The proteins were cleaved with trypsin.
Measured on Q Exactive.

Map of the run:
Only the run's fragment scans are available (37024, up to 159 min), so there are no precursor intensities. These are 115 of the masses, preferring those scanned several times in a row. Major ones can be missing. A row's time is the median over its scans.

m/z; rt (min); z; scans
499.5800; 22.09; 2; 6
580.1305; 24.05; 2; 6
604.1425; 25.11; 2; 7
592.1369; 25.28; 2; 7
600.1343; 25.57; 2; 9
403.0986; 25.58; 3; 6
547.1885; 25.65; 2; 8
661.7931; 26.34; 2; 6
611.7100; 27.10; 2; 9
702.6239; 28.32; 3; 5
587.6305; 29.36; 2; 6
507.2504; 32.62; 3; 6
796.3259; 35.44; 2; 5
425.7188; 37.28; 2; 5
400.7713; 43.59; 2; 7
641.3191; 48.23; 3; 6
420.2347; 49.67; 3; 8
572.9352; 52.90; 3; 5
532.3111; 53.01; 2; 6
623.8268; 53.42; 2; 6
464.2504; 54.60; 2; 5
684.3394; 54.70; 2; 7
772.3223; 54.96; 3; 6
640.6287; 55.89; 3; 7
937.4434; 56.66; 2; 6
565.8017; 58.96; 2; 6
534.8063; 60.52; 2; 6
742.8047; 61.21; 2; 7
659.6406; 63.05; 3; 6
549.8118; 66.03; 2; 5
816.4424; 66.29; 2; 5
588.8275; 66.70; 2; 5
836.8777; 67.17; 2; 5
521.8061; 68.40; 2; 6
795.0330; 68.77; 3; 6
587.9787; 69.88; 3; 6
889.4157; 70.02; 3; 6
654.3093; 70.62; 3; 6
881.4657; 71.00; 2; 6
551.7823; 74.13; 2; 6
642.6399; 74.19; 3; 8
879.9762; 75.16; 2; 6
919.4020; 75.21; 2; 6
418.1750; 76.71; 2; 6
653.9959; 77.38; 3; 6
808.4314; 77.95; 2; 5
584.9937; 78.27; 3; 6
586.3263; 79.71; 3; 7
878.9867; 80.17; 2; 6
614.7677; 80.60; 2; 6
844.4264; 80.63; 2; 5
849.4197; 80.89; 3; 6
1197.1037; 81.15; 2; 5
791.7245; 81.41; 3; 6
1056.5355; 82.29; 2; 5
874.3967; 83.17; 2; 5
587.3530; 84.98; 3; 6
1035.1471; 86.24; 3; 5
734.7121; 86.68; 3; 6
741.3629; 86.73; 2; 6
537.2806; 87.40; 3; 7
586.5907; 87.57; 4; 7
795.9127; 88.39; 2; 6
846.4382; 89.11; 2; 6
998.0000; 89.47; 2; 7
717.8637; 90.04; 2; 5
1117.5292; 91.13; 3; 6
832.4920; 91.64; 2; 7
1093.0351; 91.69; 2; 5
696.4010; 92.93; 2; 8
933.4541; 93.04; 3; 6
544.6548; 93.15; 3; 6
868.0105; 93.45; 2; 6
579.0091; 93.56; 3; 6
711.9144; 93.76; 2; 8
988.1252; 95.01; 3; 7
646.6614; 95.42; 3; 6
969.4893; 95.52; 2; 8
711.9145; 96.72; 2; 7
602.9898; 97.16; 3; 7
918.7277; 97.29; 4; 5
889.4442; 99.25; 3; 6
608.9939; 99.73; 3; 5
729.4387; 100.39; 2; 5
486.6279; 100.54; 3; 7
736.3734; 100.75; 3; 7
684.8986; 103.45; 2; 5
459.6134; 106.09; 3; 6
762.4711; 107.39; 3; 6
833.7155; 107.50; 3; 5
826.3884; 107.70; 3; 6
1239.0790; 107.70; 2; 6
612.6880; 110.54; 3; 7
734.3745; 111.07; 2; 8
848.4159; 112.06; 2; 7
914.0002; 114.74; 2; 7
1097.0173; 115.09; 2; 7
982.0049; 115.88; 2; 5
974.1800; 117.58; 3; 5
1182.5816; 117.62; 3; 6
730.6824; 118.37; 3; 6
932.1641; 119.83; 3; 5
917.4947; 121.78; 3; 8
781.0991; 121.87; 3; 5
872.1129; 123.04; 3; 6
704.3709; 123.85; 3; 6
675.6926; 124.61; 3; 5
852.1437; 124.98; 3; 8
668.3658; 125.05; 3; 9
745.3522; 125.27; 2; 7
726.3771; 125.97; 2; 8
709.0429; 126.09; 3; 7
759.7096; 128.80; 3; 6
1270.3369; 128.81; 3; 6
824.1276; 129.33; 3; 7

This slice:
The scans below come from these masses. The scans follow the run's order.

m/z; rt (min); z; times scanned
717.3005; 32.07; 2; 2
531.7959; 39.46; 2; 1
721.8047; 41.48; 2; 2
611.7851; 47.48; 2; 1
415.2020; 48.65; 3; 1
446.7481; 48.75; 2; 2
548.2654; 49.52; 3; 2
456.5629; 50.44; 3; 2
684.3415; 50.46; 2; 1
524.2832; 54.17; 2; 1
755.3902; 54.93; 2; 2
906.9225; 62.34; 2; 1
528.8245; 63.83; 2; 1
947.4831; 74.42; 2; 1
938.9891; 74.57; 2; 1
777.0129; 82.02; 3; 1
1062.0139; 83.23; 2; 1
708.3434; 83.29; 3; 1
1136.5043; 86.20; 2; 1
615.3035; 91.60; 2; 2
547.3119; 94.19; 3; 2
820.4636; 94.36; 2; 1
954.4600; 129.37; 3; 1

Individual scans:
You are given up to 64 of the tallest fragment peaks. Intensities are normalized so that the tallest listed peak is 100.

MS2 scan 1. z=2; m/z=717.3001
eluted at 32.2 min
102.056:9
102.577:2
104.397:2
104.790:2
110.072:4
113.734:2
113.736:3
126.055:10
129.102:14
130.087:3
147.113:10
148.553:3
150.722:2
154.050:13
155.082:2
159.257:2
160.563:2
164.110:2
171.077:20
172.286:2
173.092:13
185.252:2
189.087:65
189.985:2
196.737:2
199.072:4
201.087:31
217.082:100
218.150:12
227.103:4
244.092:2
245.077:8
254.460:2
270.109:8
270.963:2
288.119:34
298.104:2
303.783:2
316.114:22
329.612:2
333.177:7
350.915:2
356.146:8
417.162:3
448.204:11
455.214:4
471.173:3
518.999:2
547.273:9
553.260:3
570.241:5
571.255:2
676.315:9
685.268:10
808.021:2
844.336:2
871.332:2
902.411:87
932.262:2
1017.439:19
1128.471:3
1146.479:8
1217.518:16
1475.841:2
Best candidate: SEAEDPEEVDDAK, 99%
What each peak is:
102.056:9 (immonium E)
102.577:2 (?)
104.397:2 (?)
104.790:2 (?)
110.072:4 (?)
113.734:2 (?)
113.736:3 (?)
126.055:10 (?)
129.102:14 (y1-H2O)
130.087:3 (y1-NH3)
147.113:10 (y1)
148.553:3 (?)
150.722:2 (?)
154.050:13 (?)
155.082:2 (?)
159.257:2 (?)
160.563:2 (?)
164.110:2 (?)
171.077:20 (?)
172.286:2 (?)
173.092:13 (int EA-CO)
185.252:2 (?)
189.087:65 (a2)
189.985:2 (?)
196.737:2 (?)
199.072:4 (b2-H2O)
201.087:31 (int EA)
217.082:100 (b2)
218.150:12 (y2)
227.103:4 (int PE)
244.092:2 (?)
245.077:8 (int ED)
254.460:2 (?)
270.109:8 (b3-H2O)
270.963:2 (?)
288.119:34 (b3)
298.104:2 (int AED-H2O)
303.783:2 (?)
316.114:22 (int AED)
329.612:2 (?)
333.177:7 (y3)
350.915:2 (?)
356.146:8 (int PEE)
417.162:3 (b4)
448.204:11 (y4)
455.214:4 (int PEEV)
471.173:3 (int EDPE)
518.999:2 (?)
547.273:9 (y5)
553.260:3 (?)
570.241:5 (int PEEVD)
571.255:2 (?)
676.315:9 (y6)
685.268:10 (int PEEVDD)
808.021:2 (?)
844.336:2 (?)
871.332:2 (?)
902.411:87 (y8)
932.262:2 (?)
1017.439:19 (y9)
1128.471:3 (y10-H2O)
1146.479:8 (y10)
1217.518:16 (y11)
1475.841:2 (?)

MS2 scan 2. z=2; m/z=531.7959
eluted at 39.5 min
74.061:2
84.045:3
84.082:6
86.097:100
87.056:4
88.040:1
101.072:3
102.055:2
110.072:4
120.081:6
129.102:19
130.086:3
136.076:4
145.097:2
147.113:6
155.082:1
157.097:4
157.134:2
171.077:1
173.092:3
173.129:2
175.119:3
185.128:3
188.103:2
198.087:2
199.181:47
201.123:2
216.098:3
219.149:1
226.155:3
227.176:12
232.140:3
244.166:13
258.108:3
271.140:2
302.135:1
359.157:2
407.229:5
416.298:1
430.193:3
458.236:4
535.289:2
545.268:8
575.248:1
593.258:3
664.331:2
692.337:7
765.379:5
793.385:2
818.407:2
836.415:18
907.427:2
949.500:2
Best candidate: IIATEQYPK, 99%
What each peak is:
74.061:2 (immonium T)
84.045:3 (immonium E-H2O)
84.082:6 (immonium K-NH3)
86.097:100 (immonium L/I)
87.056:4 (?)
88.040:1 (?)
101.072:3 (immonium Q)
102.055:2 (immonium E)
110.072:4 (?)
120.081:6 (?)
129.102:19 (y1-H2O)
130.086:3 (y1-NH3)
136.076:4 (immonium Y)
145.097:2 (int AT-CO)
147.113:6 (y1)
155.082:1 (int AT-H2O)
157.097:4 (?)
157.134:2 (int IA-CO)
171.077:1 (?)
173.092:3 (int AT)
173.129:2 (?)
175.119:3 (?)
185.128:3 (int IA)
188.103:2 (?)
198.087:2 (?)
199.181:47 (a2)
201.123:2 (?)
216.098:3 (?)
219.149:1 (?)
226.155:3 (y2-H2O)
227.176:12 (b2)
232.140:3 (?)
244.166:13 (y2)
258.108:3 (int EQ)
271.140:2 (?)
302.135:1 (int ATE)
359.157:2 (int TEQ)
407.229:5 (y3)
416.298:1 (?)
430.193:3 (int ATEQ)
458.236:4 (?)
535.289:2 (y4)
545.268:8 (?)
575.248:1 (?)
593.258:3 (?)
664.331:2 (y5)
692.337:7 (?)
765.379:5 (y6)
793.385:2 (?)
818.407:2 (y7-H2O)
836.415:18 (y7)
907.427:2 (?)
949.500:2 (y8)

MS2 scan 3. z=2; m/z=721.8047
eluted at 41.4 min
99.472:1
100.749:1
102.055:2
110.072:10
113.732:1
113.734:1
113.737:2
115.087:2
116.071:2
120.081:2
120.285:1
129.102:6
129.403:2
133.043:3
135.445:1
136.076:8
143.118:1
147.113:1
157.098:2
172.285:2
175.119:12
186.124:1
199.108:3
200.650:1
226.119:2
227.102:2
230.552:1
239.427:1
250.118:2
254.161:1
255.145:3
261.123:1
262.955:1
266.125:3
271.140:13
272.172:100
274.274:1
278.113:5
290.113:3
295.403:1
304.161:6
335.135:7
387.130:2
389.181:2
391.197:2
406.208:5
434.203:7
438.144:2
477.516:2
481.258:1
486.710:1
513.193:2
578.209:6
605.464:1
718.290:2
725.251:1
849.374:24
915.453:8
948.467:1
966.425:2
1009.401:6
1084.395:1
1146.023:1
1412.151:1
Best candidate: VGNYC(cam)PYSDDPR, 99%
What each peak is:
99.472:1 (?)
100.749:1 (?)
102.055:2 (?)
110.072:10 (?)
113.732:1 (?)
113.734:1 (?)
113.737:2 (?)
115.087:2 (?)
116.071:2 (?)
120.081:2 (?)
120.285:1 (?)
129.102:6 (a2)
129.403:2 (?)
133.043:3 (immonium C(cam))
135.445:1 (?)
136.076:8 (immonium Y)
143.118:1 (?)
147.113:1 (?)
157.098:2 (b2)
172.285:2 (?)
175.119:12 (y1)
186.124:1 (?)
199.108:3 (?)
200.650:1 (?)
226.119:2 (?)
227.102:2 (?)
230.552:1 (?)
239.427:1 (?)
250.118:2 (int NY-CO)
254.161:1 (y2-H2O)
255.145:3 (y2-NH3)
261.123:1 (int PY)
262.955:1 (?)
266.125:3 (?)
271.140:13 (b3)
272.172:100 (y2)
274.274:1 (?)
278.113:5 (int NY)
290.113:3 (?)
295.403:1 (?)
304.161:6 (?)
335.135:7 (int GNY)
387.130:2 (?)
389.181:2 (?)
391.197:2 (?)
406.208:5 (a4)
434.203:7 (b4)
438.144:2 (int NYC(cam))
477.516:2 (?)
481.258:1 (?)
486.710:1 (?)
513.193:2 (?)
578.209:6 (int PYSDD)
605.464:1 (?)
718.290:2 (?)
725.251:1 (?)
849.374:24 (y7)
915.453:8 (?)
948.467:1 (?)
966.425:2 (?)
1009.401:6 (y8)
1084.395:1 (?)
1146.023:1 (?)
1412.151:1 (?)

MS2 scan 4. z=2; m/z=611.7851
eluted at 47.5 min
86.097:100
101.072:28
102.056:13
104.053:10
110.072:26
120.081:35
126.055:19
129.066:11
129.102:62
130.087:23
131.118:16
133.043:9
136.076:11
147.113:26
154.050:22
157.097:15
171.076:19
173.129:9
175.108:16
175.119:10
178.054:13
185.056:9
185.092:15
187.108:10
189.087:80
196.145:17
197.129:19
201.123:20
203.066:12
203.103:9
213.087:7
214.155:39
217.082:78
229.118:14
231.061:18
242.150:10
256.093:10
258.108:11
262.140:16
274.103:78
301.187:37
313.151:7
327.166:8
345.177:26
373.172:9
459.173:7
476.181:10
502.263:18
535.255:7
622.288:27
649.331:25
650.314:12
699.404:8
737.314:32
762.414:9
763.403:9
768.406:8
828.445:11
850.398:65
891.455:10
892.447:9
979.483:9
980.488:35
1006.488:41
Best candidate: SEGVLDSC(cam)IDK, 99%
What each peak is:
86.097:100 (immonium L/I)
101.072:28 (?)
102.056:13 (immonium E)
104.053:10 (?)
110.072:26 (?)
120.081:35 (?)
126.055:19 (?)
129.066:11 (?)
129.102:62 (y1-H2O)
130.087:23 (y1-NH3)
131.118:16 (?)
133.043:9 (immonium C(cam))
136.076:11 (?)
147.113:26 (y1)
154.050:22 (?)
157.097:15 (int GV)
171.076:19 (?)
173.129:9 (?)
175.108:16 (?)
175.119:10 (?)
178.054:13 (?)
185.056:9 (int DS-H2O)
185.092:15 (?)
187.108:10 (?)
189.087:80 (a2)
196.145:17 (?)
197.129:19 (?)
201.123:20 (int LD-CO)
203.066:12 (int DS)
203.103:9 (?)
213.087:7 (?)
214.155:39 (?)
217.082:78 (b2)
229.118:14 (int LD)
231.061:18 (?)
242.150:10 (?)
256.093:10 (b3-H2O)
258.108:11 (?)
262.140:16 (y2)
274.103:78 (b3)
301.187:37 (?)
313.151:7 (?)
327.166:8 (?)
345.177:26 (a4)
373.172:9 (b4)
459.173:7 (?)
476.181:10 (int LDSC(cam))
502.263:18 (?)
535.255:7 (y4)
622.288:27 (y5)
649.331:25 (?)
650.314:12 (?)
699.404:8 (?)
737.314:32 (y6)
762.414:9 (?)
763.403:9 (?)
768.406:8 (?)
828.445:11 (?)
850.398:65 (y7)
891.455:10 (?)
892.447:9 (?)
979.483:9 (?)
980.488:35 (?)
1006.488:41 (y9)

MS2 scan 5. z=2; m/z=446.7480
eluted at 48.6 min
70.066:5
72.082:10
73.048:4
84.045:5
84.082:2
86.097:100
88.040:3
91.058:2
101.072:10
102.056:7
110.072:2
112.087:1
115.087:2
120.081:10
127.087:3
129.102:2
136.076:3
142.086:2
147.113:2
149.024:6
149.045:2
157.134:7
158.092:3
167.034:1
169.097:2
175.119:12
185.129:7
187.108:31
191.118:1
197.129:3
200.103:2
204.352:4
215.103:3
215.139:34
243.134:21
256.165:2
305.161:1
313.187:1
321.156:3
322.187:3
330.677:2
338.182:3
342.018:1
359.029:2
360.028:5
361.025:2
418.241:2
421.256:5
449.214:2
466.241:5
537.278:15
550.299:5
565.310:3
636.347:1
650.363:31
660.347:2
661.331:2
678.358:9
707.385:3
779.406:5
Best candidate: LELAQYR, 95%
What each peak is:
70.066:5 (?)
72.082:10 (?)
73.048:4 (?)
84.045:5 (immonium E-H2O)
84.082:2 (?)
86.097:100 (immonium L/I)
88.040:3 (?)
91.058:2 (?)
101.072:10 (immonium Q)
102.056:7 (immonium E)
110.072:2 (?)
112.087:1 (immonium R-NH3)
115.087:2 (?)
120.081:10 (?)
127.087:3 (?)
129.102:2 (?)
136.076:3 (immonium Y)
142.086:2 (?)
147.113:2 (?)
149.024:6 (?)
149.045:2 (?)
157.134:7 (int LA-CO)
158.092:3 (y1-NH3)
167.034:1 (?)
169.097:2 (?)
175.119:12 (y1)
185.129:7 (int LA)
187.108:31 (?)
191.118:1 (?)
197.129:3 (?)
200.103:2 (int AQ)
204.352:4 (?)
215.103:3 (?)
215.139:34 (a2)
243.134:21 (b2)
256.165:2 (?)
305.161:1 (?)
313.187:1 (int LAQ)
321.156:3 (y2-NH3)
322.187:3 (?)
330.677:2 (?)
338.182:3 (y2)
342.018:1 (?)
359.029:2 (?)
360.028:5 (?)
361.025:2 (?)
418.241:2 (?)
421.256:5 (?)
449.214:2 (y3-NH3)
466.241:5 (y3)
537.278:15 (y4)
550.299:5 (?)
565.310:3 (?)
636.347:1 (?)
650.363:31 (y5)
660.347:2 (?)
661.331:2 (?)
678.358:9 (?)
707.385:3 (?)
779.406:5 (y6)

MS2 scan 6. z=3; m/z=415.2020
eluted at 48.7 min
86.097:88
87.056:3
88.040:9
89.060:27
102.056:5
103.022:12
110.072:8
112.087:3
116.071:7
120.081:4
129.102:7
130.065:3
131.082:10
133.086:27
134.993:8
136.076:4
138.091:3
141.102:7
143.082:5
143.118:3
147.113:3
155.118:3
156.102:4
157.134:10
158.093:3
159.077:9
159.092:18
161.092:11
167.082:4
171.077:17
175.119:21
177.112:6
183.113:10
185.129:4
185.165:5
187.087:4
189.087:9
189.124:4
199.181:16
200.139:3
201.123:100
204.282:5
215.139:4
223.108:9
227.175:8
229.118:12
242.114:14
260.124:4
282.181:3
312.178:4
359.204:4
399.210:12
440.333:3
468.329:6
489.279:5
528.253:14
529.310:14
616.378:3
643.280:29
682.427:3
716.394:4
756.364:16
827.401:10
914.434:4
Best candidate: DLTSALDESHR, 99%
What each peak is:
86.097:88 (immonium L/I)
87.056:3 (?)
88.040:9 (a1)
89.060:27 (?)
102.056:5 (immonium E)
103.022:12 (?)
110.072:8 (immonium H)
112.087:3 (immonium R-NH3)
116.071:7 (?)
120.081:4 (?)
129.102:7 (?)
130.065:3 (?)
131.082:10 (int SA-CO)
133.086:27 (?)
134.993:8 (?)
136.076:4 (?)
138.091:3 (?)
141.102:7 (?)
143.082:5 (?)
143.118:3 (?)
147.113:3 (?)
155.118:3 (?)
156.102:4 (?)
157.134:10 (int AL-CO)
158.093:3 (y1-NH3)
159.077:9 (int SA)
159.092:18 (?)
161.092:11 (int TS-CO)
167.082:4 (?)
171.077:17 (int TS-H2O)
175.119:21 (y1)
177.112:6 (?)
183.113:10 (?)
185.129:4 (int AL)
185.165:5 (?)
187.087:4 (?)
189.087:9 (int TS)
189.124:4 (?)
199.181:16 (?)
200.139:3 (?)
201.123:100 (a2)
204.282:5 (?)
215.139:4 (int LT)
223.108:9 (?)
227.175:8 (?)
229.118:12 (b2)
242.114:14 (int TSA-H2O)
260.124:4 (int TSA)
282.181:3 (?)
312.178:4 (y2)
359.204:4 (?)
399.210:12 (y3)
440.333:3 (?)
468.329:6 (?)
489.279:5 (?)
528.253:14 (y4)
529.310:14 (?)
616.378:3 (?)
643.280:29 (y5)
682.427:3 (?)
716.394:4 (?)
756.364:16 (y6)
827.401:10 (y7)
914.434:4 (y8)

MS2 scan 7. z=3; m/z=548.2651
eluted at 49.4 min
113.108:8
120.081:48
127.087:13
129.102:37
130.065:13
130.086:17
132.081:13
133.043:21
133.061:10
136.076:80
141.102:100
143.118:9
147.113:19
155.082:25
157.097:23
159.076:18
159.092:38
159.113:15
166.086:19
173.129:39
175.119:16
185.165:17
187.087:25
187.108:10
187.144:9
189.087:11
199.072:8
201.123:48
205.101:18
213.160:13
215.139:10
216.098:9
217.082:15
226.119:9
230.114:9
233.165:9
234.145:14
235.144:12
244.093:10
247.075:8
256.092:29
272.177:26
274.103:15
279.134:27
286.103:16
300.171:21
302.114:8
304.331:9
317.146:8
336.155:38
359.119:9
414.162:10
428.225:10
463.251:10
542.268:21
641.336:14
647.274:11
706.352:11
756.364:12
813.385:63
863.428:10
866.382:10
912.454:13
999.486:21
Best candidate: LWDTGASVGDVNGHSK, 99%
What each peak is:
113.108:8 (?)
120.081:48 (?)
127.087:13 (?)
129.102:37 (y1-H2O)
130.065:13 (?)
130.086:17 (y1-NH3)
132.081:13 (?)
133.043:21 (?)
133.061:10 (?)
136.076:80 (?)
141.102:100 (?)
143.118:9 (?)
147.113:19 (y1)
155.082:25 (?)
157.097:23 (?)
159.076:18 (?)
159.092:38 (immonium W)
159.113:15 (?)
166.086:19 (?)
173.129:39 (?)
175.119:16 (?)
185.165:17 (?)
187.087:25 (?)
187.108:10 (?)
187.144:9 (?)
189.087:11 (?)
199.072:8 (?)
201.123:48 (?)
205.101:18 (?)
213.160:13 (?)
215.139:10 (?)
216.098:9 (int GAS)
217.082:15 (?)
226.119:9 (?)
230.114:9 (int TGA)
233.165:9 (?)
234.145:14 (y2)
235.144:12 (?)
244.093:10 (?)
247.075:8 (?)
256.092:29 (int DTG-H2O)
272.177:26 (a2)
274.103:15 (int DTG)
279.134:27 (?)
286.103:16 (?)
300.171:21 (b2)
302.114:8 (?)
304.331:9 (?)
317.146:8 (int TGAS)
336.155:38 (?)
359.119:9 (?)
414.162:10 (?)
428.225:10 (y4)
463.251:10 (?)
542.268:21 (y5)
641.336:14 (y6)
647.274:11 (?)
706.352:11 (?)
756.364:12 (y7)
813.385:63 (y8)
863.428:10 (?)
866.382:10 (?)
912.454:13 (y9)
999.486:21 (y10)

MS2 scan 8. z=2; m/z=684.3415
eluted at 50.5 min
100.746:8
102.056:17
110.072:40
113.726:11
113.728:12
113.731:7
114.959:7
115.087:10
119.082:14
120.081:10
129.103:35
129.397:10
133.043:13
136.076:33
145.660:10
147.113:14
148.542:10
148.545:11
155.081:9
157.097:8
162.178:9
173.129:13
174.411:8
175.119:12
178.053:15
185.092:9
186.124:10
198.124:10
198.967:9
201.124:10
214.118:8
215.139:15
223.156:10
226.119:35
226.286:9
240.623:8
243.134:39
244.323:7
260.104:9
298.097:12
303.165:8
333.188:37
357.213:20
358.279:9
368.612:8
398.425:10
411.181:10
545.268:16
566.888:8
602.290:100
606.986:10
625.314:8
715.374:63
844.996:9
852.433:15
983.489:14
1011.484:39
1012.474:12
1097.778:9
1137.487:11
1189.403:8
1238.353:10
Best candidate: LEIC(cam)HLGPDSAR, 99%
What each peak is:
100.746:8 (?)
102.056:17 (immonium E)
110.072:40 (immonium H)
113.726:11 (?)
113.728:12 (?)
113.731:7 (?)
114.959:7 (?)
115.087:10 (?)
119.082:14 (?)
120.081:10 (?)
129.103:35 (?)
129.397:10 (?)
133.043:13 (immonium C(cam))
136.076:33 (?)
145.660:10 (?)
147.113:14 (?)
148.542:10 (?)
148.545:11 (?)
155.081:9 (?)
157.097:8 (?)
162.178:9 (?)
173.129:13 (?)
174.411:8 (?)
175.119:12 (y1)
178.053:15 (?)
185.092:9 (?)
186.124:10 (?)
198.124:10 (?)
198.967:9 (?)
201.124:10 (?)
214.118:8 (?)
215.139:15 (a2)
223.156:10 (?)
226.119:35 (?)
226.286:9 (?)
240.623:8 (?)
243.134:39 (b2)
244.323:7 (?)
260.104:9 (?)
298.097:12 (?)
303.165:8 (?)
333.188:37 (y3)
357.213:20 (?)
358.279:9 (?)
368.612:8 (?)
398.425:10 (?)
411.181:10 (int IC(cam)H)
545.268:16 (y5)
566.888:8 (?)
602.290:100 (y6)
606.986:10 (?)
625.314:8 (?)
715.374:63 (y7)
844.996:9 (?)
852.433:15 (y8)
983.489:14 (?)
1011.484:39 (?)
1012.474:12 (?)
1097.778:9 (?)
1137.487:11 (?)
1189.403:8 (?)
1238.353:10 (?)

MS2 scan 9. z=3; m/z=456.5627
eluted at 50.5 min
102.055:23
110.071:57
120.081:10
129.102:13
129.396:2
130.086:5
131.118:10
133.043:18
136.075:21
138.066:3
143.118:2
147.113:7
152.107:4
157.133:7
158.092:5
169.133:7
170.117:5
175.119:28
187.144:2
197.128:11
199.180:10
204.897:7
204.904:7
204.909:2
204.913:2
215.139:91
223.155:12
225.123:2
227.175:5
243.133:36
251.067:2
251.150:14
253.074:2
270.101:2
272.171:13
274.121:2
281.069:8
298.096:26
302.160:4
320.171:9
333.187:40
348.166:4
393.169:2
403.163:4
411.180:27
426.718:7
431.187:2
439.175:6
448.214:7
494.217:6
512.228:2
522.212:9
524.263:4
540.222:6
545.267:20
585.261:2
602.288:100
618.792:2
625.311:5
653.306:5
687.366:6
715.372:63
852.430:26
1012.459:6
Same neutral mass as scan 8, in a different charge state and at about the same time. The peaks in common include that scan's b2, y1, y3, y5, y6, y7 and y8.
Best candidate: LEIC(cam)HLGPDSAR, 99%
What each peak is:
102.055:23 (immonium E)
110.071:57 (immonium H)
120.081:10 (?)
129.102:13 (?)
129.396:2 (?)
130.086:5 (?)
131.118:10 (?)
133.043:18 (immonium C(cam))
136.075:21 (?)
138.066:3 (?)
143.118:2 (?)
147.113:7 (?)
152.107:4 (?)
157.133:7 (?)
158.092:5 (y1-NH3)
169.133:7 (?)
170.117:5 (?)
175.119:28 (y1)
187.144:2 (?)
197.128:11 (?)
199.180:10 (?)
204.897:7 (?)
204.904:7 (?)
204.909:2 (?)
204.913:2 (?)
215.139:91 (a2)
223.155:12 (int HL-CO)
225.123:2 (b2-H2O)
227.175:5 (?)
243.133:36 (b2)
251.067:2 (?)
251.150:14 (int HL)
253.074:2 (?)
270.101:2 (int C(cam)H-CO)
272.171:13 (?)
274.121:2 (int IC(cam))
281.069:8 (?)
298.096:26 (int C(cam)H)
302.160:4 (?)
320.171:9 (?)
333.187:40 (y3)
348.166:4 (?)
393.169:2 (?)
403.163:4 (int EIC(cam))
411.180:27 (int IC(cam)H)
426.718:7 (y8++)
431.187:2 (y4-NH3)
439.175:6 (?)
448.214:7 (y4)
494.217:6 (?)
512.228:2 (?)
522.212:9 (?)
524.263:4 (int IC(cam)HL)
540.222:6 (int EIC(cam)H)
545.267:20 (y5)
585.261:2 (y6-NH3)
602.288:100 (y6)
618.792:2 (y11-H2O++)
625.311:5 (a5)
653.306:5 (b5)
687.366:6 (?)
715.372:63 (y7)
852.430:26 (y8)
1012.459:6 (y9)

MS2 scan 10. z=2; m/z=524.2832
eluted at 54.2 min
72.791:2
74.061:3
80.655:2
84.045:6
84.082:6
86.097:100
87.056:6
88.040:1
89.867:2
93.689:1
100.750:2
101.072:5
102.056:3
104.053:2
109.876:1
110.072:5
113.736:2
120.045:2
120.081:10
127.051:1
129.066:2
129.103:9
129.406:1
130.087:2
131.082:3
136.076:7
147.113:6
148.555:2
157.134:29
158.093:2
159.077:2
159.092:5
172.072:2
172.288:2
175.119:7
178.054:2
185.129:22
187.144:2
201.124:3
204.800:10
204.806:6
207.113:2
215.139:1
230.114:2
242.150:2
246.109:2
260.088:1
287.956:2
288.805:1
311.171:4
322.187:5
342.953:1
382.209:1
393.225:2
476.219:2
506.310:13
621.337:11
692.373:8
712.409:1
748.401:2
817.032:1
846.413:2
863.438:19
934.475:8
Best candidate: LAGNADLAFR, 99%
What each peak is:
72.791:2 (?)
74.061:3 (?)
80.655:2 (?)
84.045:6 (?)
84.082:6 (?)
86.097:100 (immonium L/I)
87.056:6 (immonium N)
88.040:1 (immonium D)
89.867:2 (?)
93.689:1 (?)
100.750:2 (?)
101.072:5 (int AG-CO)
102.056:3 (?)
104.053:2 (?)
109.876:1 (?)
110.072:5 (?)
113.736:2 (?)
120.045:2 (?)
120.081:10 (immonium F)
127.051:1 (?)
129.066:2 (int AG)
129.103:9 (?)
129.406:1 (?)
130.087:2 (?)
131.082:3 (?)
136.076:7 (?)
147.113:6 (?)
148.555:2 (?)
157.134:29 (a2)
158.093:2 (y1-NH3)
159.077:2 (?)
159.092:5 (?)
172.072:2 (int GN)
172.288:2 (?)
175.119:7 (y1)
178.054:2 (?)
185.129:22 (b2)
187.144:2 (?)
201.124:3 (?)
204.800:10 (?)
204.806:6 (?)
207.113:2 (?)
215.139:1 (?)
230.114:2 (?)
242.150:2 (b3)
246.109:2 (?)
260.088:1 (?)
287.956:2 (?)
288.805:1 (?)
311.171:4 (y5++)
322.187:5 (y2)
342.953:1 (?)
382.209:1 (?)
393.225:2 (y3)
476.219:2 (?)
506.310:13 (y4)
621.337:11 (y5)
692.373:8 (y6)
712.409:1 (?)
748.401:2 (?)
817.032:1 (?)
846.413:2 (y8-NH3)
863.438:19 (y8)
934.475:8 (y9)

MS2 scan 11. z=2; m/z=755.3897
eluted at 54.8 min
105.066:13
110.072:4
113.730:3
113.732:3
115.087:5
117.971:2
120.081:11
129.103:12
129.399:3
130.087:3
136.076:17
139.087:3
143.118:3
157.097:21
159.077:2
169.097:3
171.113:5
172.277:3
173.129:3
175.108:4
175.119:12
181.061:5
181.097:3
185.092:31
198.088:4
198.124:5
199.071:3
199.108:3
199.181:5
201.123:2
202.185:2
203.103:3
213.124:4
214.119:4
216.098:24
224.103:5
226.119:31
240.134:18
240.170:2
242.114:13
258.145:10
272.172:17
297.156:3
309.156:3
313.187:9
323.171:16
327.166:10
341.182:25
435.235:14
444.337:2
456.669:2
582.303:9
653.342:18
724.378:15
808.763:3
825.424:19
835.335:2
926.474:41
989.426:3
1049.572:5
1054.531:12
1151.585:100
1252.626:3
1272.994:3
Best candidate: VGTTPQTTAAFYPR, 99%
What each peak is:
105.066:13 (?)
110.072:4 (?)
113.730:3 (?)
113.732:3 (?)
115.087:5 (?)
117.971:2 (?)
120.081:11 (immonium F)
129.103:12 (a2)
129.399:3 (?)
130.087:3 (?)
136.076:17 (immonium Y)
139.087:3 (b2-H2O)
143.118:3 (?)
157.097:21 (b2)
159.077:2 (int GT)
169.097:3 (?)
171.113:5 (int TP-CO)
172.277:3 (?)
173.129:3 (?)
175.108:4 (int TT-CO)
175.119:12 (y1)
181.061:5 (?)
181.097:3 (int TP-H2O)
185.092:31 (int TT-H2O)
198.088:4 (?)
198.124:5 (int PQ-CO)
199.071:3 (?)
199.108:3 (int TP)
199.181:5 (?)
201.123:2 (?)
202.185:2 (?)
203.103:3 (int TT)
213.124:4 (?)
214.119:4 (?)
216.098:24 (?)
224.103:5 (?)
226.119:31 (int PQ)
240.134:18 (b3-H2O)
240.170:2 (?)
242.114:13 (?)
258.145:10 (b3)
272.172:17 (y2)
297.156:3 (?)
309.156:3 (int TPQ-H2O)
313.187:9 (?)
323.171:16 (?)
327.166:10 (int TPQ)
341.182:25 (b4-H2O)
435.235:14 (y3)
444.337:2 (?)
456.669:2 (?)
582.303:9 (y4)
653.342:18 (y5)
724.378:15 (y6)
808.763:3 (?)
825.424:19 (y7)
835.335:2 (?)
926.474:41 (y8)
989.426:3 (?)
1049.572:5 (?)
1054.531:12 (y9)
1151.585:100 (y10)
1252.626:3 (y11)
1272.994:3 (?)

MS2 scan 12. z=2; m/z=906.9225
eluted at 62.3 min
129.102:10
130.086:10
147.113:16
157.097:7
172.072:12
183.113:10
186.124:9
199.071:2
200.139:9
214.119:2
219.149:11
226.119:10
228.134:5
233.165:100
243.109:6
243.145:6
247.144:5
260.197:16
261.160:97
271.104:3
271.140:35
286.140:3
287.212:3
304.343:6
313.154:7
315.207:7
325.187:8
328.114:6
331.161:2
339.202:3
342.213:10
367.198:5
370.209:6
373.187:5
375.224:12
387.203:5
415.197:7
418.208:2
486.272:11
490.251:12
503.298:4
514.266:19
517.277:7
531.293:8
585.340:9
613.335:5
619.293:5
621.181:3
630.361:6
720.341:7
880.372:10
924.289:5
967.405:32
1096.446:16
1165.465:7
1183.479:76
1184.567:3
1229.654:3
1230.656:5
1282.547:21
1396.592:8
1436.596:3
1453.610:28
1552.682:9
Best candidate: LFVGNVSESC(cam)TEDDLK, 99%
What each peak is:
129.102:10 (y1-H2O)
130.086:10 (y1-NH3)
147.113:16 (y1)
157.097:7 (int VG)
172.072:12 (int GN)
183.113:10 (?)
186.124:9 (int NV-CO)
199.071:2 (?)
200.139:9 (?)
214.119:2 (int NV)
219.149:11 (int FV-CO)
226.119:10 (?)
228.134:5 (?)
233.165:100 (a2)
243.109:6 (?)
243.145:6 (?)
247.144:5 (int FV)
260.197:16 (y2)
261.160:97 (b2)
271.104:3 (?)
271.140:35 (int VGN)
286.140:3 (?)
287.212:3 (?)
304.343:6 (?)
313.154:7 (?)
315.207:7 (?)
325.187:8 (?)
328.114:6 (?)
331.161:2 (?)
339.202:3 (?)
342.213:10 (b3-H2O)
367.198:5 (?)
370.209:6 (int VGNV)
373.187:5 (?)
375.224:12 (y3)
387.203:5 (?)
415.197:7 (?)
418.208:2 (int FVGN)
486.272:11 (?)
490.251:12 (y4)
503.298:4 (a5)
514.266:19 (b5-NH3)
517.277:7 (?)
531.293:8 (b5)
585.340:9 (?)
613.335:5 (b6-NH3)
619.293:5 (y5)
621.181:3 (?)
630.361:6 (b6)
720.341:7 (y6)
880.372:10 (y7)
924.289:5 (?)
967.405:32 (y8)
1096.446:16 (y9)
1165.465:7 (y10-H2O)
1183.479:76 (y10)
1184.567:3 (?)
1229.654:3 (?)
1230.656:5 (?)
1282.547:21 (y11)
1396.592:8 (y12)
1436.596:3 (y13-NH3)
1453.610:28 (y13)
1552.682:9 (y14)

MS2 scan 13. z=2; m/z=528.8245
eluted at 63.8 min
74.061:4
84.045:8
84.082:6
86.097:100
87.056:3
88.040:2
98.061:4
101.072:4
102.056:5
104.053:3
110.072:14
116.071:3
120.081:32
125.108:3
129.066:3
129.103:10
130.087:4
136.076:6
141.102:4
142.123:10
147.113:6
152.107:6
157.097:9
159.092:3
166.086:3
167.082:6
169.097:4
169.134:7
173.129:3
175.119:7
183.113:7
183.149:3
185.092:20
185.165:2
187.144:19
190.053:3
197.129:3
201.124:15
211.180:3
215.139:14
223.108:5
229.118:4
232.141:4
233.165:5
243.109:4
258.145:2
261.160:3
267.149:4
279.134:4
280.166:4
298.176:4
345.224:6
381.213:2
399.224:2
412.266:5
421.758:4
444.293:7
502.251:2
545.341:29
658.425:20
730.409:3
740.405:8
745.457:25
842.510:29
Best candidate: LTPSITVLGR, 99%
What each peak is:
74.061:4 (immonium T)
84.045:8 (?)
84.082:6 (?)
86.097:100 (immonium L/I)
87.056:3 (?)
88.040:2 (?)
98.061:4 (?)
101.072:4 (?)
102.056:5 (?)
104.053:3 (?)
110.072:14 (?)
116.071:3 (?)
120.081:32 (?)
125.108:3 (?)
129.066:3 (?)
129.103:10 (?)
130.087:4 (?)
136.076:6 (?)
141.102:4 (?)
142.123:10 (?)
147.113:6 (?)
152.107:6 (?)
157.097:9 (int PS-CO)
159.092:3 (?)
166.086:3 (?)
167.082:6 (int PS-H2O)
169.097:4 (?)
169.134:7 (?)
173.129:3 (int SI-CO)
175.119:7 (y1)
183.113:7 (int SI-H2O)
183.149:3 (?)
185.092:20 (int PS)
185.165:2 (?)
187.144:19 (a2)
190.053:3 (?)
197.129:3 (b2-H2O)
201.124:15 (int SI)
211.180:3 (?)
215.139:14 (b2)
223.108:5 (?)
229.118:4 (?)
232.141:4 (y2)
233.165:5 (?)
243.109:4 (?)
258.145:2 (?)
261.160:3 (?)
267.149:4 (?)
279.134:4 (?)
280.166:4 (int PSI-H2O)
298.176:4 (int PSI)
345.224:6 (y3)
381.213:2 (b4-H2O)
399.224:2 (b4)
412.266:5 (?)
421.758:4 (y8++)
444.293:7 (y4)
502.251:2 (?)
545.341:29 (y5)
658.425:20 (y6)
730.409:3 (?)
740.405:8 (?)
745.457:25 (y7)
842.510:29 (y8)

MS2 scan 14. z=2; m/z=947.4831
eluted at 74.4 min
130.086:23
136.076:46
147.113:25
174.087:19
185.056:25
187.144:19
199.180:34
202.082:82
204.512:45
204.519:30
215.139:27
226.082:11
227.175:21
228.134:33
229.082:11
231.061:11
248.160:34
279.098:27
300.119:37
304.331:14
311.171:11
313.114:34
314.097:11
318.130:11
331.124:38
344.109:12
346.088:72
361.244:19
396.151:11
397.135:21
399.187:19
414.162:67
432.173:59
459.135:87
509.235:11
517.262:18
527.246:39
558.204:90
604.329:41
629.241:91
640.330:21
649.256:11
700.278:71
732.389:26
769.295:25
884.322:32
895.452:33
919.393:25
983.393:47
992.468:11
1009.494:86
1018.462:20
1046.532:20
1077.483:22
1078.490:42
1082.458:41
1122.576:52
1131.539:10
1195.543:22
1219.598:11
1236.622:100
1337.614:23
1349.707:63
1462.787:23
Best candidate: NSETLLNINYQNELTK, 99%
What each peak is:
130.086:23 (y1-NH3)
136.076:46 (immonium Y)
147.113:25 (y1)
174.087:19 (a2)
185.056:25 (b2-NH3)
187.144:19 (int TL-CO)
199.180:34 (int LL-CO)
202.082:82 (b2)
204.512:45 (?)
204.519:30 (?)
215.139:27 (int TL)
226.082:11 (?)
227.175:21 (int LL)
228.134:33 (int LN)
229.082:11 (?)
231.061:11 (?)
248.160:34 (y2)
279.098:27 (?)
300.119:37 (int SET-H2O)
304.331:14 (?)
311.171:11 (?)
313.114:34 (b3-H2O)
314.097:11 (b3-NH3)
318.130:11 (int SET)
331.124:38 (b3)
344.109:12 (?)
346.088:72 (?)
361.244:19 (y3)
396.151:11 (?)
397.135:21 (?)
399.187:19 (?)
414.162:67 (b4-H2O)
432.173:59 (b4)
459.135:87 (?)
509.235:11 (?)
517.262:18 (?)
527.246:39 (b5-H2O)
558.204:90 (?)
604.329:41 (y5)
629.241:91 (?)
640.330:21 (b6-H2O)
649.256:11 (?)
700.278:71 (?)
732.389:26 (y6)
769.295:25 (?)
884.322:32 (?)
895.452:33 (y7)
919.393:25 (?)
983.393:47 (?)
992.468:11 (y8-NH3)
1009.494:86 (y8)
1018.462:20 (?)
1046.532:20 (?)
1077.483:22 (?)
1078.490:42 (?)
1082.458:41 (?)
1122.576:52 (y9)
1131.539:10 (?)
1195.543:22 (?)
1219.598:11 (y10-NH3)
1236.622:100 (y10)
1337.614:23 (?)
1349.707:63 (y11)
1462.787:23 (y12)

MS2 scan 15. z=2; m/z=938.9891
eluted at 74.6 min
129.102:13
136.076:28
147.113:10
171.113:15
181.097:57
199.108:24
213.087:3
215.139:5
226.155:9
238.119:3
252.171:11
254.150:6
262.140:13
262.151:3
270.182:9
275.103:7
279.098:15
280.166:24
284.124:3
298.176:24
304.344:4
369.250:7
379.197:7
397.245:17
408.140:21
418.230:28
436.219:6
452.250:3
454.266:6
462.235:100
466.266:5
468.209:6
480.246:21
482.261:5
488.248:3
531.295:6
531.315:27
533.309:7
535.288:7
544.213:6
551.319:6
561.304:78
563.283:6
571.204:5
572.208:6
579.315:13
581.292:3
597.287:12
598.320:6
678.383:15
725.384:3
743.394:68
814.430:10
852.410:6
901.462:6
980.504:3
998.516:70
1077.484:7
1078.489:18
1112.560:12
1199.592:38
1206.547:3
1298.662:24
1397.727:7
Best candidate: (pyro)-QGIPTVVSNPSAPDIGVDK, 99%
What each peak is:
129.102:13 (y1-H2O)
136.076:28 (?)
147.113:10 (y1)
171.113:15 (int GI)
181.097:57 (int PT-H2O)
199.108:24 (int PT)
213.087:3 (int PD)
215.139:5 (?)
226.155:9 (?)
238.119:3 (?)
252.171:11 (?)
254.150:6 (a3)
262.140:13 (y2)
262.151:3 (?)
270.182:9 (int IGV)
275.103:7 (?)
279.098:15 (?)
280.166:24 (int PTV-H2O)
284.124:3 (int APD)
298.176:24 (int PTV)
304.344:4 (?)
369.250:7 (?)
379.197:7 (b4)
397.245:17 (int PTVV)
408.140:21 (?)
418.230:28 (y4)
436.219:6 (?)
452.250:3 (a5)
454.266:6 (?)
462.235:100 (b5-H2O)
466.266:5 (?)
468.209:6 (int PSAPD)
480.246:21 (b5)
482.261:5 (int PDIGV)
488.248:3 (?)
531.295:6 (?)
531.315:27 (y5)
533.309:7 (?)
535.288:7 (?)
544.213:6 (?)
551.319:6 (a6)
561.304:78 (b6-H2O)
563.283:6 (?)
571.204:5 (?)
572.208:6 (?)
579.315:13 (b6)
581.292:3 (int PSAPDI)
597.287:12 (int PDIGVD)
598.320:6 (int PTVVSN)
678.383:15 (b7)
725.384:3 (y7-H2O)
743.394:68 (y7)
814.430:10 (y8)
852.410:6 (?)
901.462:6 (y9)
980.504:3 (y10-H2O)
998.516:70 (y10)
1077.484:7 (?)
1078.489:18 (?)
1112.560:12 (y11)
1199.592:38 (y12)
1206.547:3 (?)
1298.662:24 (y13)
1397.727:7 (y14)

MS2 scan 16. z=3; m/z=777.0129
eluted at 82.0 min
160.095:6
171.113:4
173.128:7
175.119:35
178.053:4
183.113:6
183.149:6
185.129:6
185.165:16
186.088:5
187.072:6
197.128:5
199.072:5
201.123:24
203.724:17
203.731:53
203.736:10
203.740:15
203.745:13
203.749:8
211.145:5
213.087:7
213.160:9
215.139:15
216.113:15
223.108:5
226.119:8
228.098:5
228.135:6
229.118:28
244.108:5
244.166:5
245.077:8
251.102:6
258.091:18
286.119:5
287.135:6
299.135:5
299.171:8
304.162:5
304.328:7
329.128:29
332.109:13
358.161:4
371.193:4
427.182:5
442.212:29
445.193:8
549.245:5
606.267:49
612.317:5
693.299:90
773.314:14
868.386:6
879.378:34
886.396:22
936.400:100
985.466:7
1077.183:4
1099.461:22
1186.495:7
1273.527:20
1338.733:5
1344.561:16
Best candidate: LDESPC(cam)ALVASSYGWSGNMER, 99%
What each peak is:
160.095:6 (?)
171.113:4 (int VA)
173.128:7 (?)
175.119:35 (y1)
178.053:4 (?)
183.113:6 (?)
183.149:6 (?)
185.129:6 (int AL)
185.165:16 (int LV-CO)
186.088:5 (?)
187.072:6 (?)
197.128:5 (?)
199.072:5 (?)
201.123:24 (a2)
203.724:17 (?)
203.731:53 (?)
203.736:10 (?)
203.740:15 (?)
203.745:13 (?)
203.749:8 (?)
211.145:5 (?)
213.087:7 (?)
213.160:9 (int LV)
215.139:15 (?)
216.113:15 (int GW-CO)
223.108:5 (int SY-CO)
226.119:8 (?)
228.098:5 (?)
228.135:6 (?)
229.118:28 (b2)
244.108:5 (int GW)
244.166:5 (?)
245.077:8 (int DE)
251.102:6 (int SY)
258.091:18 (int PC(cam))
286.119:5 (?)
287.135:6 (y2-NH3)
299.135:5 (?)
299.171:8 (?)
304.162:5 (y2)
304.328:7 (?)
329.128:29 (int PC(cam)A)
332.109:13 (int DES)
358.161:4 (b3)
371.193:4 (?)
427.182:5 (b4-H2O)
442.212:29 (int PC(cam)AL)
445.193:8 (b4)
549.245:5 (y4)
606.267:49 (y5)
612.317:5 (int PC(cam)ALVA)
693.299:90 (y6)
773.314:14 (b7)
868.386:6 (b8-H2O)
879.378:34 (y7)
886.396:22 (b8)
936.400:100 (y8)
985.466:7 (b9)
1077.183:4 (?)
1099.461:22 (y9)
1186.495:7 (y10)
1273.527:20 (y11)
1338.733:5 (?)
1344.561:16 (y12)

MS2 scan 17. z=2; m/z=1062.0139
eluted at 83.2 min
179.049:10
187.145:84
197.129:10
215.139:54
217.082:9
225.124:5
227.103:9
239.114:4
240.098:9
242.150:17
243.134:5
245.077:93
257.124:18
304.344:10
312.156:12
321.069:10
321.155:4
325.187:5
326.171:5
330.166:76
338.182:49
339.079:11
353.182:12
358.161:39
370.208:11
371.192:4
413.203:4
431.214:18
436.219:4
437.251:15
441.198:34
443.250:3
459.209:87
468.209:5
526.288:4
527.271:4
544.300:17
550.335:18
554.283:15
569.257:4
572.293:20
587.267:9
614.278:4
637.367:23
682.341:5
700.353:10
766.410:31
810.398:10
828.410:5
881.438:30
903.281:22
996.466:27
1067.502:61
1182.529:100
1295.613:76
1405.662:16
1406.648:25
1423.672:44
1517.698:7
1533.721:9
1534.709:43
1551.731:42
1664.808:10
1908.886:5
Best candidate: TLDEIQQLDADDESLVRY, 99%
What each peak is:
179.049:10 (?)
187.145:84 (a2)
197.129:10 (b2-H2O)
215.139:54 (b2)
217.082:9 (int ES)
225.124:5 (int EI-H2O)
227.103:9 (?)
239.114:4 (?)
240.098:9 (?)
242.150:17 (int IQ)
243.134:5 (int EI)
245.077:93 (int DE)
257.124:18 (int QQ)
304.344:10 (?)
312.156:12 (b3-H2O)
321.069:10 (?)
321.155:4 (y2-NH3)
325.187:5 (?)
326.171:5 (?)
330.166:76 (b3)
338.182:49 (y2)
339.079:11 (?)
353.182:12 (int EIQ-H2O)
358.161:39 (int LDE)
370.208:11 (int IQQ)
371.192:4 (int EIQ)
413.203:4 (?)
431.214:18 (a4)
436.219:4 (?)
437.251:15 (y3)
441.198:34 (b4-H2O)
443.250:3 (?)
459.209:87 (b4)
468.209:5 (?)
526.288:4 (?)
527.271:4 (?)
544.300:17 (a5)
550.335:18 (y4)
554.283:15 (b5-H2O)
569.257:4 (?)
572.293:20 (b5)
587.267:9 (?)
614.278:4 (?)
637.367:23 (y5)
682.341:5 (b6-H2O)
700.353:10 (b6)
766.410:31 (y6)
810.398:10 (b7-H2O)
828.410:5 (b7)
881.438:30 (y7)
903.281:22 (?)
996.466:27 (y8)
1067.502:61 (y9)
1182.529:100 (y10)
1295.613:76 (y11)
1405.662:16 (y12-H2O)
1406.648:25 (y12-NH3)
1423.672:44 (y12)
1517.698:7 (?)
1533.721:9 (y13-H2O)
1534.709:43 (y13-NH3)
1551.731:42 (y13)
1664.808:10 (y14)
1908.886:5 (y16)

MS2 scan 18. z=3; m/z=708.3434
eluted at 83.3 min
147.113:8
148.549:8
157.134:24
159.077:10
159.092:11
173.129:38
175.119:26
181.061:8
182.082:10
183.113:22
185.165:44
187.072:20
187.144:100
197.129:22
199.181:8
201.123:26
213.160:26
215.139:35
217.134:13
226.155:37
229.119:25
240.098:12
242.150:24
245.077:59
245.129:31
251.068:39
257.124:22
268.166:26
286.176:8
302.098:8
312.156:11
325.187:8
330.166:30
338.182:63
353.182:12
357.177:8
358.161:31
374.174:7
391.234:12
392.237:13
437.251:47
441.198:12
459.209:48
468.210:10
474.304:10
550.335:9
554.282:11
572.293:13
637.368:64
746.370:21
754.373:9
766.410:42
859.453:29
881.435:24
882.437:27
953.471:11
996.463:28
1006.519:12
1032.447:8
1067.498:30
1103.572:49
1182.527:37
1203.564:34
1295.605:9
The same neutral mass as scan 17, in a different charge state and at about the same time. Recurring here: scan 17's y4, y5, y6, y7, y8, y9, y10 and y11.
Best candidate: TLDEIQQLDADDESLVRY, 99%
What each peak is:
147.113:8 (?)
148.549:8 (?)
157.134:24 (?)
159.077:10 (int DA-CO)
159.092:11 (?)
173.129:38 (int SL-CO)
175.119:26 (?)
181.061:8 (?)
182.082:10 (y1)
183.113:22 (int SL-H2O)
185.165:44 (int LV-CO)
187.072:20 (int DA)
187.144:100 (a2)
197.129:22 (b2-H2O)
199.181:8 (?)
201.123:26 (int SL)
213.160:26 (int LV)
215.139:35 (b2)
217.134:13 (?)
226.155:37 (?)
229.119:25 (int LD)
240.098:12 (?)
242.150:24 (int IQ)
245.077:59 (int DE)
245.129:31 (?)
251.068:39 (?)
257.124:22 (int QQ)
268.166:26 (?)
286.176:8 (?)
302.098:8 (int DAD)
312.156:11 (b3-H2O)
325.187:8 (?)
330.166:30 (b3)
338.182:63 (y2)
353.182:12 (?)
357.177:8 (int QLD)
358.161:31 (int LDE)
374.174:7 (?)
391.234:12 (?)
392.237:13 (?)
437.251:47 (y3)
441.198:12 (b4-H2O)
459.209:48 (b4)
468.210:10 (?)
474.304:10 (?)
550.335:9 (y4)
554.282:11 (b5-H2O)
572.293:13 (b5)
637.368:64 (y5)
746.370:21 (?)
754.373:9 (?)
766.410:42 (y6)
859.453:29 (?)
881.435:24 (y7)
882.437:27 (y7 M+1)
953.471:11 (?)
996.463:28 (y8)
1006.519:12 (?)
1032.447:8 (?)
1067.498:30 (y9)
1103.572:49 (?)
1182.527:37 (y10)
1203.564:34 (?)
1295.605:9 (y11)

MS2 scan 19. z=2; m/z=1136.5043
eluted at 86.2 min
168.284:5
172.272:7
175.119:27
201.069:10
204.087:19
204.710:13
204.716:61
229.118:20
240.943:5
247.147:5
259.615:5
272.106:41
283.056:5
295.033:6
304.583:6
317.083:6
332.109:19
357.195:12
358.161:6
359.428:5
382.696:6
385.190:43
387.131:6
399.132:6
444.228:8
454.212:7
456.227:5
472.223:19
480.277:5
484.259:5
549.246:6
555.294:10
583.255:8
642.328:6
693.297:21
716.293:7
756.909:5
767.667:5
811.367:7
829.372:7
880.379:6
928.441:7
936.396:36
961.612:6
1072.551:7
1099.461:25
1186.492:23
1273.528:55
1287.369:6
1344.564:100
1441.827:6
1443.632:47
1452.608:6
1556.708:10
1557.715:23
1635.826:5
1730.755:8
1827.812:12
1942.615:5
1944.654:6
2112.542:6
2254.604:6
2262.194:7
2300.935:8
Relative to scan 16, the neutral mass is about 57.02 Da lighter. The peaks in common include scan 16's y1, y4, y6, y8, y9, y10, y11 and y12. Shifted by that mass: that scan's b7 to 716.293, b8 to 829.372, b9 to 928.441.
Best candidate: LDESPCALVASSYGWSGNMER, 99%
What each peak is:
168.284:5 (?)
172.272:7 (?)
175.119:27 (y1)
201.069:10 (int PC)
204.087:19 (?)
204.710:13 (?)
204.716:61 (?)
229.118:20 (b2)
240.943:5 (?)
247.147:5 (?)
259.615:5 (?)
272.106:41 (int PCA)
283.056:5 (?)
295.033:6 (?)
304.583:6 (?)
317.083:6 (?)
332.109:19 (int DES)
357.195:12 (?)
358.161:6 (b3)
359.428:5 (?)
382.696:6 (?)
385.190:43 (int PCAL)
387.131:6 (?)
399.132:6 (?)
444.228:8 (?)
454.212:7 (?)
456.227:5 (?)
472.223:19 (?)
480.277:5 (?)
484.259:5 (int PCALV)
549.246:6 (y4)
555.294:10 (int PCALVA)
583.255:8 (?)
642.328:6 (?)
693.297:21 (y6)
716.293:7 (b7)
756.909:5 (?)
767.667:5 (?)
811.367:7 (b8-H2O)
829.372:7 (b8)
880.379:6 (?)
928.441:7 (b9)
936.396:36 (y8)
961.612:6 (?)
1072.551:7 (?)
1099.461:25 (y9)
1186.492:23 (y10)
1273.528:55 (y11)
1287.369:6 (?)
1344.564:100 (y12)
1441.827:6 (?)
1443.632:47 (y13)
1452.608:6 (?)
1556.708:10 (y14)
1557.715:23 (?)
1635.826:5 (?)
1730.755:8 (y16)
1827.812:12 (y17)
1942.615:5 (?)
1944.654:6 (?)
2112.542:6 (?)
2254.604:6 (?)
2262.194:7 (?)
2300.935:8 (?)

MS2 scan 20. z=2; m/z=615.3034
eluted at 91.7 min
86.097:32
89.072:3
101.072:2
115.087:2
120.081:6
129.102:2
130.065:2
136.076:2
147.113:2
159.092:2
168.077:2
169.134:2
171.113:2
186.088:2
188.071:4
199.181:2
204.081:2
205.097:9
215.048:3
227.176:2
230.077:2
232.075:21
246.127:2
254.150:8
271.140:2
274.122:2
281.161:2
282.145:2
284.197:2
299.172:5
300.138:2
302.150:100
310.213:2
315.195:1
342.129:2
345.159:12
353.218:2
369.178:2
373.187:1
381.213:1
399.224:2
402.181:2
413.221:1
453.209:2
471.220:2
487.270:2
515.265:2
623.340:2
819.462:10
Best candidate: AC(cam)IIGLDGGAPW, 99%
What each peak is:
86.097:32 (immonium L/I)
89.072:3 (?)
101.072:2 (?)
115.087:2 (?)
120.081:6 (?)
129.102:2 (?)
130.065:2 (?)
136.076:2 (?)
147.113:2 (?)
159.092:2 (immonium W)
168.077:2 (?)
169.134:2 (?)
171.113:2 (int IG)
186.088:2 (int GGA)
188.071:4 (?)
199.181:2 (int II-CO)
204.081:2 (a2)
205.097:9 (y1)
215.048:3 (?)
227.176:2 (int II)
230.077:2 (int DGG)
232.075:21 (b2)
246.127:2 (int C(cam)I-CO)
254.150:8 (?)
271.140:2 (?)
274.122:2 (int C(cam)I)
281.161:2 (?)
282.145:2 (?)
284.197:2 (int IIG)
299.172:5 (?)
300.138:2 (?)
302.150:100 (y2)
310.213:2 (?)
315.195:1 (?)
342.129:2 (?)
345.159:12 (b3)
353.218:2 (?)
369.178:2 (?)
373.187:1 (y3)
381.213:1 (?)
399.224:2 (int IGLD)
402.181:2 (?)
413.221:1 (?)
453.209:2 (?)
471.220:2 (?)
487.270:2 (a5)
515.265:2 (b5)
623.340:2 (?)
819.462:10 (?)

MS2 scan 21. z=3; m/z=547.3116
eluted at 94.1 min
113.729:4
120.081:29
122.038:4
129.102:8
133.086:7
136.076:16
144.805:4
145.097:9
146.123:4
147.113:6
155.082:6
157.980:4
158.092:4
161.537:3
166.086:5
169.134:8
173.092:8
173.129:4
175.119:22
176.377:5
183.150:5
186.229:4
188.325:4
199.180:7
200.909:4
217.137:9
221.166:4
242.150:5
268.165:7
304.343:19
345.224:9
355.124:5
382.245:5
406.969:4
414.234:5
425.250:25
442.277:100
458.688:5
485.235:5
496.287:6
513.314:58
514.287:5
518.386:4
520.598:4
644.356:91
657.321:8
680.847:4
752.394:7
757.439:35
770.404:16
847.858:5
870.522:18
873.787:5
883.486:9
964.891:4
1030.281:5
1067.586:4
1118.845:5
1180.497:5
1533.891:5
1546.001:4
Best candidate: TALQQDLLLMAPGLR, 99%
What each peak is:
113.729:4 (?)
120.081:29 (?)
122.038:4 (?)
129.102:8 (?)
133.086:7 (?)
136.076:16 (?)
144.805:4 (?)
145.097:9 (a2)
146.123:4 (?)
147.113:6 (?)
155.082:6 (b2-H2O)
157.980:4 (?)
158.092:4 (y1-NH3)
161.537:3 (?)
166.086:5 (?)
169.134:8 (?)
173.092:8 (b2)
173.129:4 (?)
175.119:22 (y1)
176.377:5 (?)
183.150:5 (?)
186.229:4 (?)
188.325:4 (?)
199.180:7 (?)
200.909:4 (?)
217.137:9 (?)
221.166:4 (?)
242.150:5 (int LQ)
268.165:7 (b3-H2O)
304.343:19 (?)
345.224:9 (y3)
355.124:5 (?)
382.245:5 (?)
406.969:4 (?)
414.234:5 (b4)
425.250:25 (y4-NH3)
442.277:100 (y4)
458.688:5 (?)
485.235:5 (int LQQD)
496.287:6 (y5-NH3)
513.314:58 (y5)
514.287:5 (?)
518.386:4 (?)
520.598:4 (?)
644.356:91 (y6)
657.321:8 (b6)
680.847:4 (?)
752.394:7 (b7-H2O)
757.439:35 (y7)
770.404:16 (b7)
847.858:5 (?)
870.522:18 (y8)
873.787:5 (?)
883.486:9 (b8)
964.891:4 (?)
1030.281:5 (?)
1067.586:4 (?)
1118.845:5 (?)
1180.497:5 (?)
1533.891:5 (?)
1546.001:4 (?)

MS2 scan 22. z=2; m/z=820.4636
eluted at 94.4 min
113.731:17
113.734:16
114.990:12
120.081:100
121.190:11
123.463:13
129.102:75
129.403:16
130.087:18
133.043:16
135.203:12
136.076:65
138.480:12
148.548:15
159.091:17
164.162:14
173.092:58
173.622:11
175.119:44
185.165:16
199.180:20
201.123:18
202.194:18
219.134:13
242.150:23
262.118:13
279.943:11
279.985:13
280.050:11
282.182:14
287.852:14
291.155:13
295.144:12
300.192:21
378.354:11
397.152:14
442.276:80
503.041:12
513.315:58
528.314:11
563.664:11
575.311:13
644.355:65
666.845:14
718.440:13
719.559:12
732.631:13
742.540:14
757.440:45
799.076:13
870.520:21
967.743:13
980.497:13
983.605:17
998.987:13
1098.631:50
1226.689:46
Same neutral mass as scan 21, in a different charge state and at about the same time. The peaks in common include scan 21's b2, y1, y4, y5, y6, y7 and y8.
Best candidate: TALQQDLLLMAPGLR, 99%
What each peak is:
113.731:17 (?)
113.734:16 (?)
114.990:12 (?)
120.081:100 (?)
121.190:11 (?)
123.463:13 (?)
129.102:75 (?)
129.403:16 (?)
130.087:18 (?)
133.043:16 (?)
135.203:12 (?)
136.076:65 (?)
138.480:12 (?)
148.548:15 (?)
159.091:17 (?)
164.162:14 (?)
173.092:58 (b2)
173.622:11 (?)
175.119:44 (y1)
185.165:16 (?)
199.180:20 (?)
201.123:18 (?)
202.194:18 (?)
219.134:13 (?)
242.150:23 (?)
262.118:13 (?)
279.943:11 (?)
279.985:13 (?)
280.050:11 (?)
282.182:14 (?)
287.852:14 (?)
291.155:13 (?)
295.144:12 (?)
300.192:21 (?)
378.354:11 (?)
397.152:14 (?)
442.276:80 (y4)
503.041:12 (?)
513.315:58 (y5)
528.314:11 (?)
563.664:11 (?)
575.311:13 (?)
644.355:65 (y6)
666.845:14 (?)
718.440:13 (?)
719.559:12 (?)
732.631:13 (?)
742.540:14 (?)
757.440:45 (y7)
799.076:13 (?)
870.520:21 (y8)
967.743:13 (?)
980.497:13 (?)
983.605:17 (y9)
998.987:13 (?)
1098.631:50 (y10)
1226.689:46 (y11)

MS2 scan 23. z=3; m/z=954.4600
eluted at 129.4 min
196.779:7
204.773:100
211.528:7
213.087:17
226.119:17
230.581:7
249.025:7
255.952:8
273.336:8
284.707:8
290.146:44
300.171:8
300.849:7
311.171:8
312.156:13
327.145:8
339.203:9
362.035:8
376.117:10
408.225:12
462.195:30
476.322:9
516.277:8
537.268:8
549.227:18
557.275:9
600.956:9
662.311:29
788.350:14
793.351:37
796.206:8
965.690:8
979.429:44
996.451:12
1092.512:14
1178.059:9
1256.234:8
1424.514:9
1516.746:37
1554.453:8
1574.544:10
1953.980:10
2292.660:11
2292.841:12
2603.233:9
Best candidate: MEDLAVEPQLSMPDVIIWMISGDDR as its M+1 isotope, 90%
What each peak is:
196.779:7 (?)
204.773:100 (?)
211.528:7 (?)
213.087:17 (int PD)
226.119:17 (int PQ)
230.581:7 (?)
249.025:7 (?)
255.952:8 (?)
273.336:8 (?)
284.707:8 (?)
290.146:44 (y2)
300.171:8 (int IW)
300.849:7 (?)
311.171:8 (?)
312.156:13 (int PDV)
327.145:8 (?)
339.203:9 (int PQL)
362.035:8 (?)
376.117:10 (b3)
408.225:12 (?)
462.195:30 (y4)
476.322:9 (?)
516.277:8 (?)
537.268:8 (?)
549.227:18 (y5)
557.275:9 (int PQLSM)
600.956:9 (?)
662.311:29 (y6)
788.350:14 (b7)
793.351:37 (y7)
796.206:8 (?)
965.690:8 (?)
979.429:44 (y8)
996.451:12 (?)
1092.512:14 (y9)
1178.059:9 (?)
1256.234:8 (?)
1424.514:9 (?)
1516.746:37 (y13)
1554.453:8 (?)
1574.544:10 (?)
1953.980:10 (?)
2292.660:11 (?)
2292.841:12 (?)
2603.233:9 (?)

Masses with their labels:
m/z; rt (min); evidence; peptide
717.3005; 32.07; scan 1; SEAEDPEEVDDAK
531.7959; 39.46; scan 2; IIATEQYPK
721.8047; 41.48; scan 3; VGNYC(cam)PYSDDPR
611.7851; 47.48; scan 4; SEGVLDSC(cam)IDK
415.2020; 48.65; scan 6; DLTSALDESHR
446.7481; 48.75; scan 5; LELAQYR
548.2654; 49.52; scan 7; LWDTGASVGDVNGHSK
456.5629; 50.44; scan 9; LEIC(cam)HLGPDSAR
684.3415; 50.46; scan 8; LEIC(cam)HLGPDSAR
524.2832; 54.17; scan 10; LAGNADLAFR
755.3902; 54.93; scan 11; VGTTPQTTAAFYPR
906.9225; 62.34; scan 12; LFVGNVSESC(cam)TEDDLK
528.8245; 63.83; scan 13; LTPSITVLGR
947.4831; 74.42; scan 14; NSETLLNINYQNELTK
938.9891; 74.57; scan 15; (pyro)-QGIPTVVSNPSAPDIGVDK
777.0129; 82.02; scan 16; LDESPC(cam)ALVASSYGWSGNMER
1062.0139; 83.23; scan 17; TLDEIQQLDADDESLVRY
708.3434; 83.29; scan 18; TLDEIQQLDADDESLVRY
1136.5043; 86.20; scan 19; LDESPCALVASSYGWSGNMER
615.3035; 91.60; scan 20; AC(cam)IIGLDGGAPW
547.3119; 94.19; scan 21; TALQQDLLLMAPGLR
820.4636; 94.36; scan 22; TALQQDLLLMAPGLR
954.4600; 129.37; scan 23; MEDLAVEPQLSMPDVIIWMISGDDR as its M+1 isotope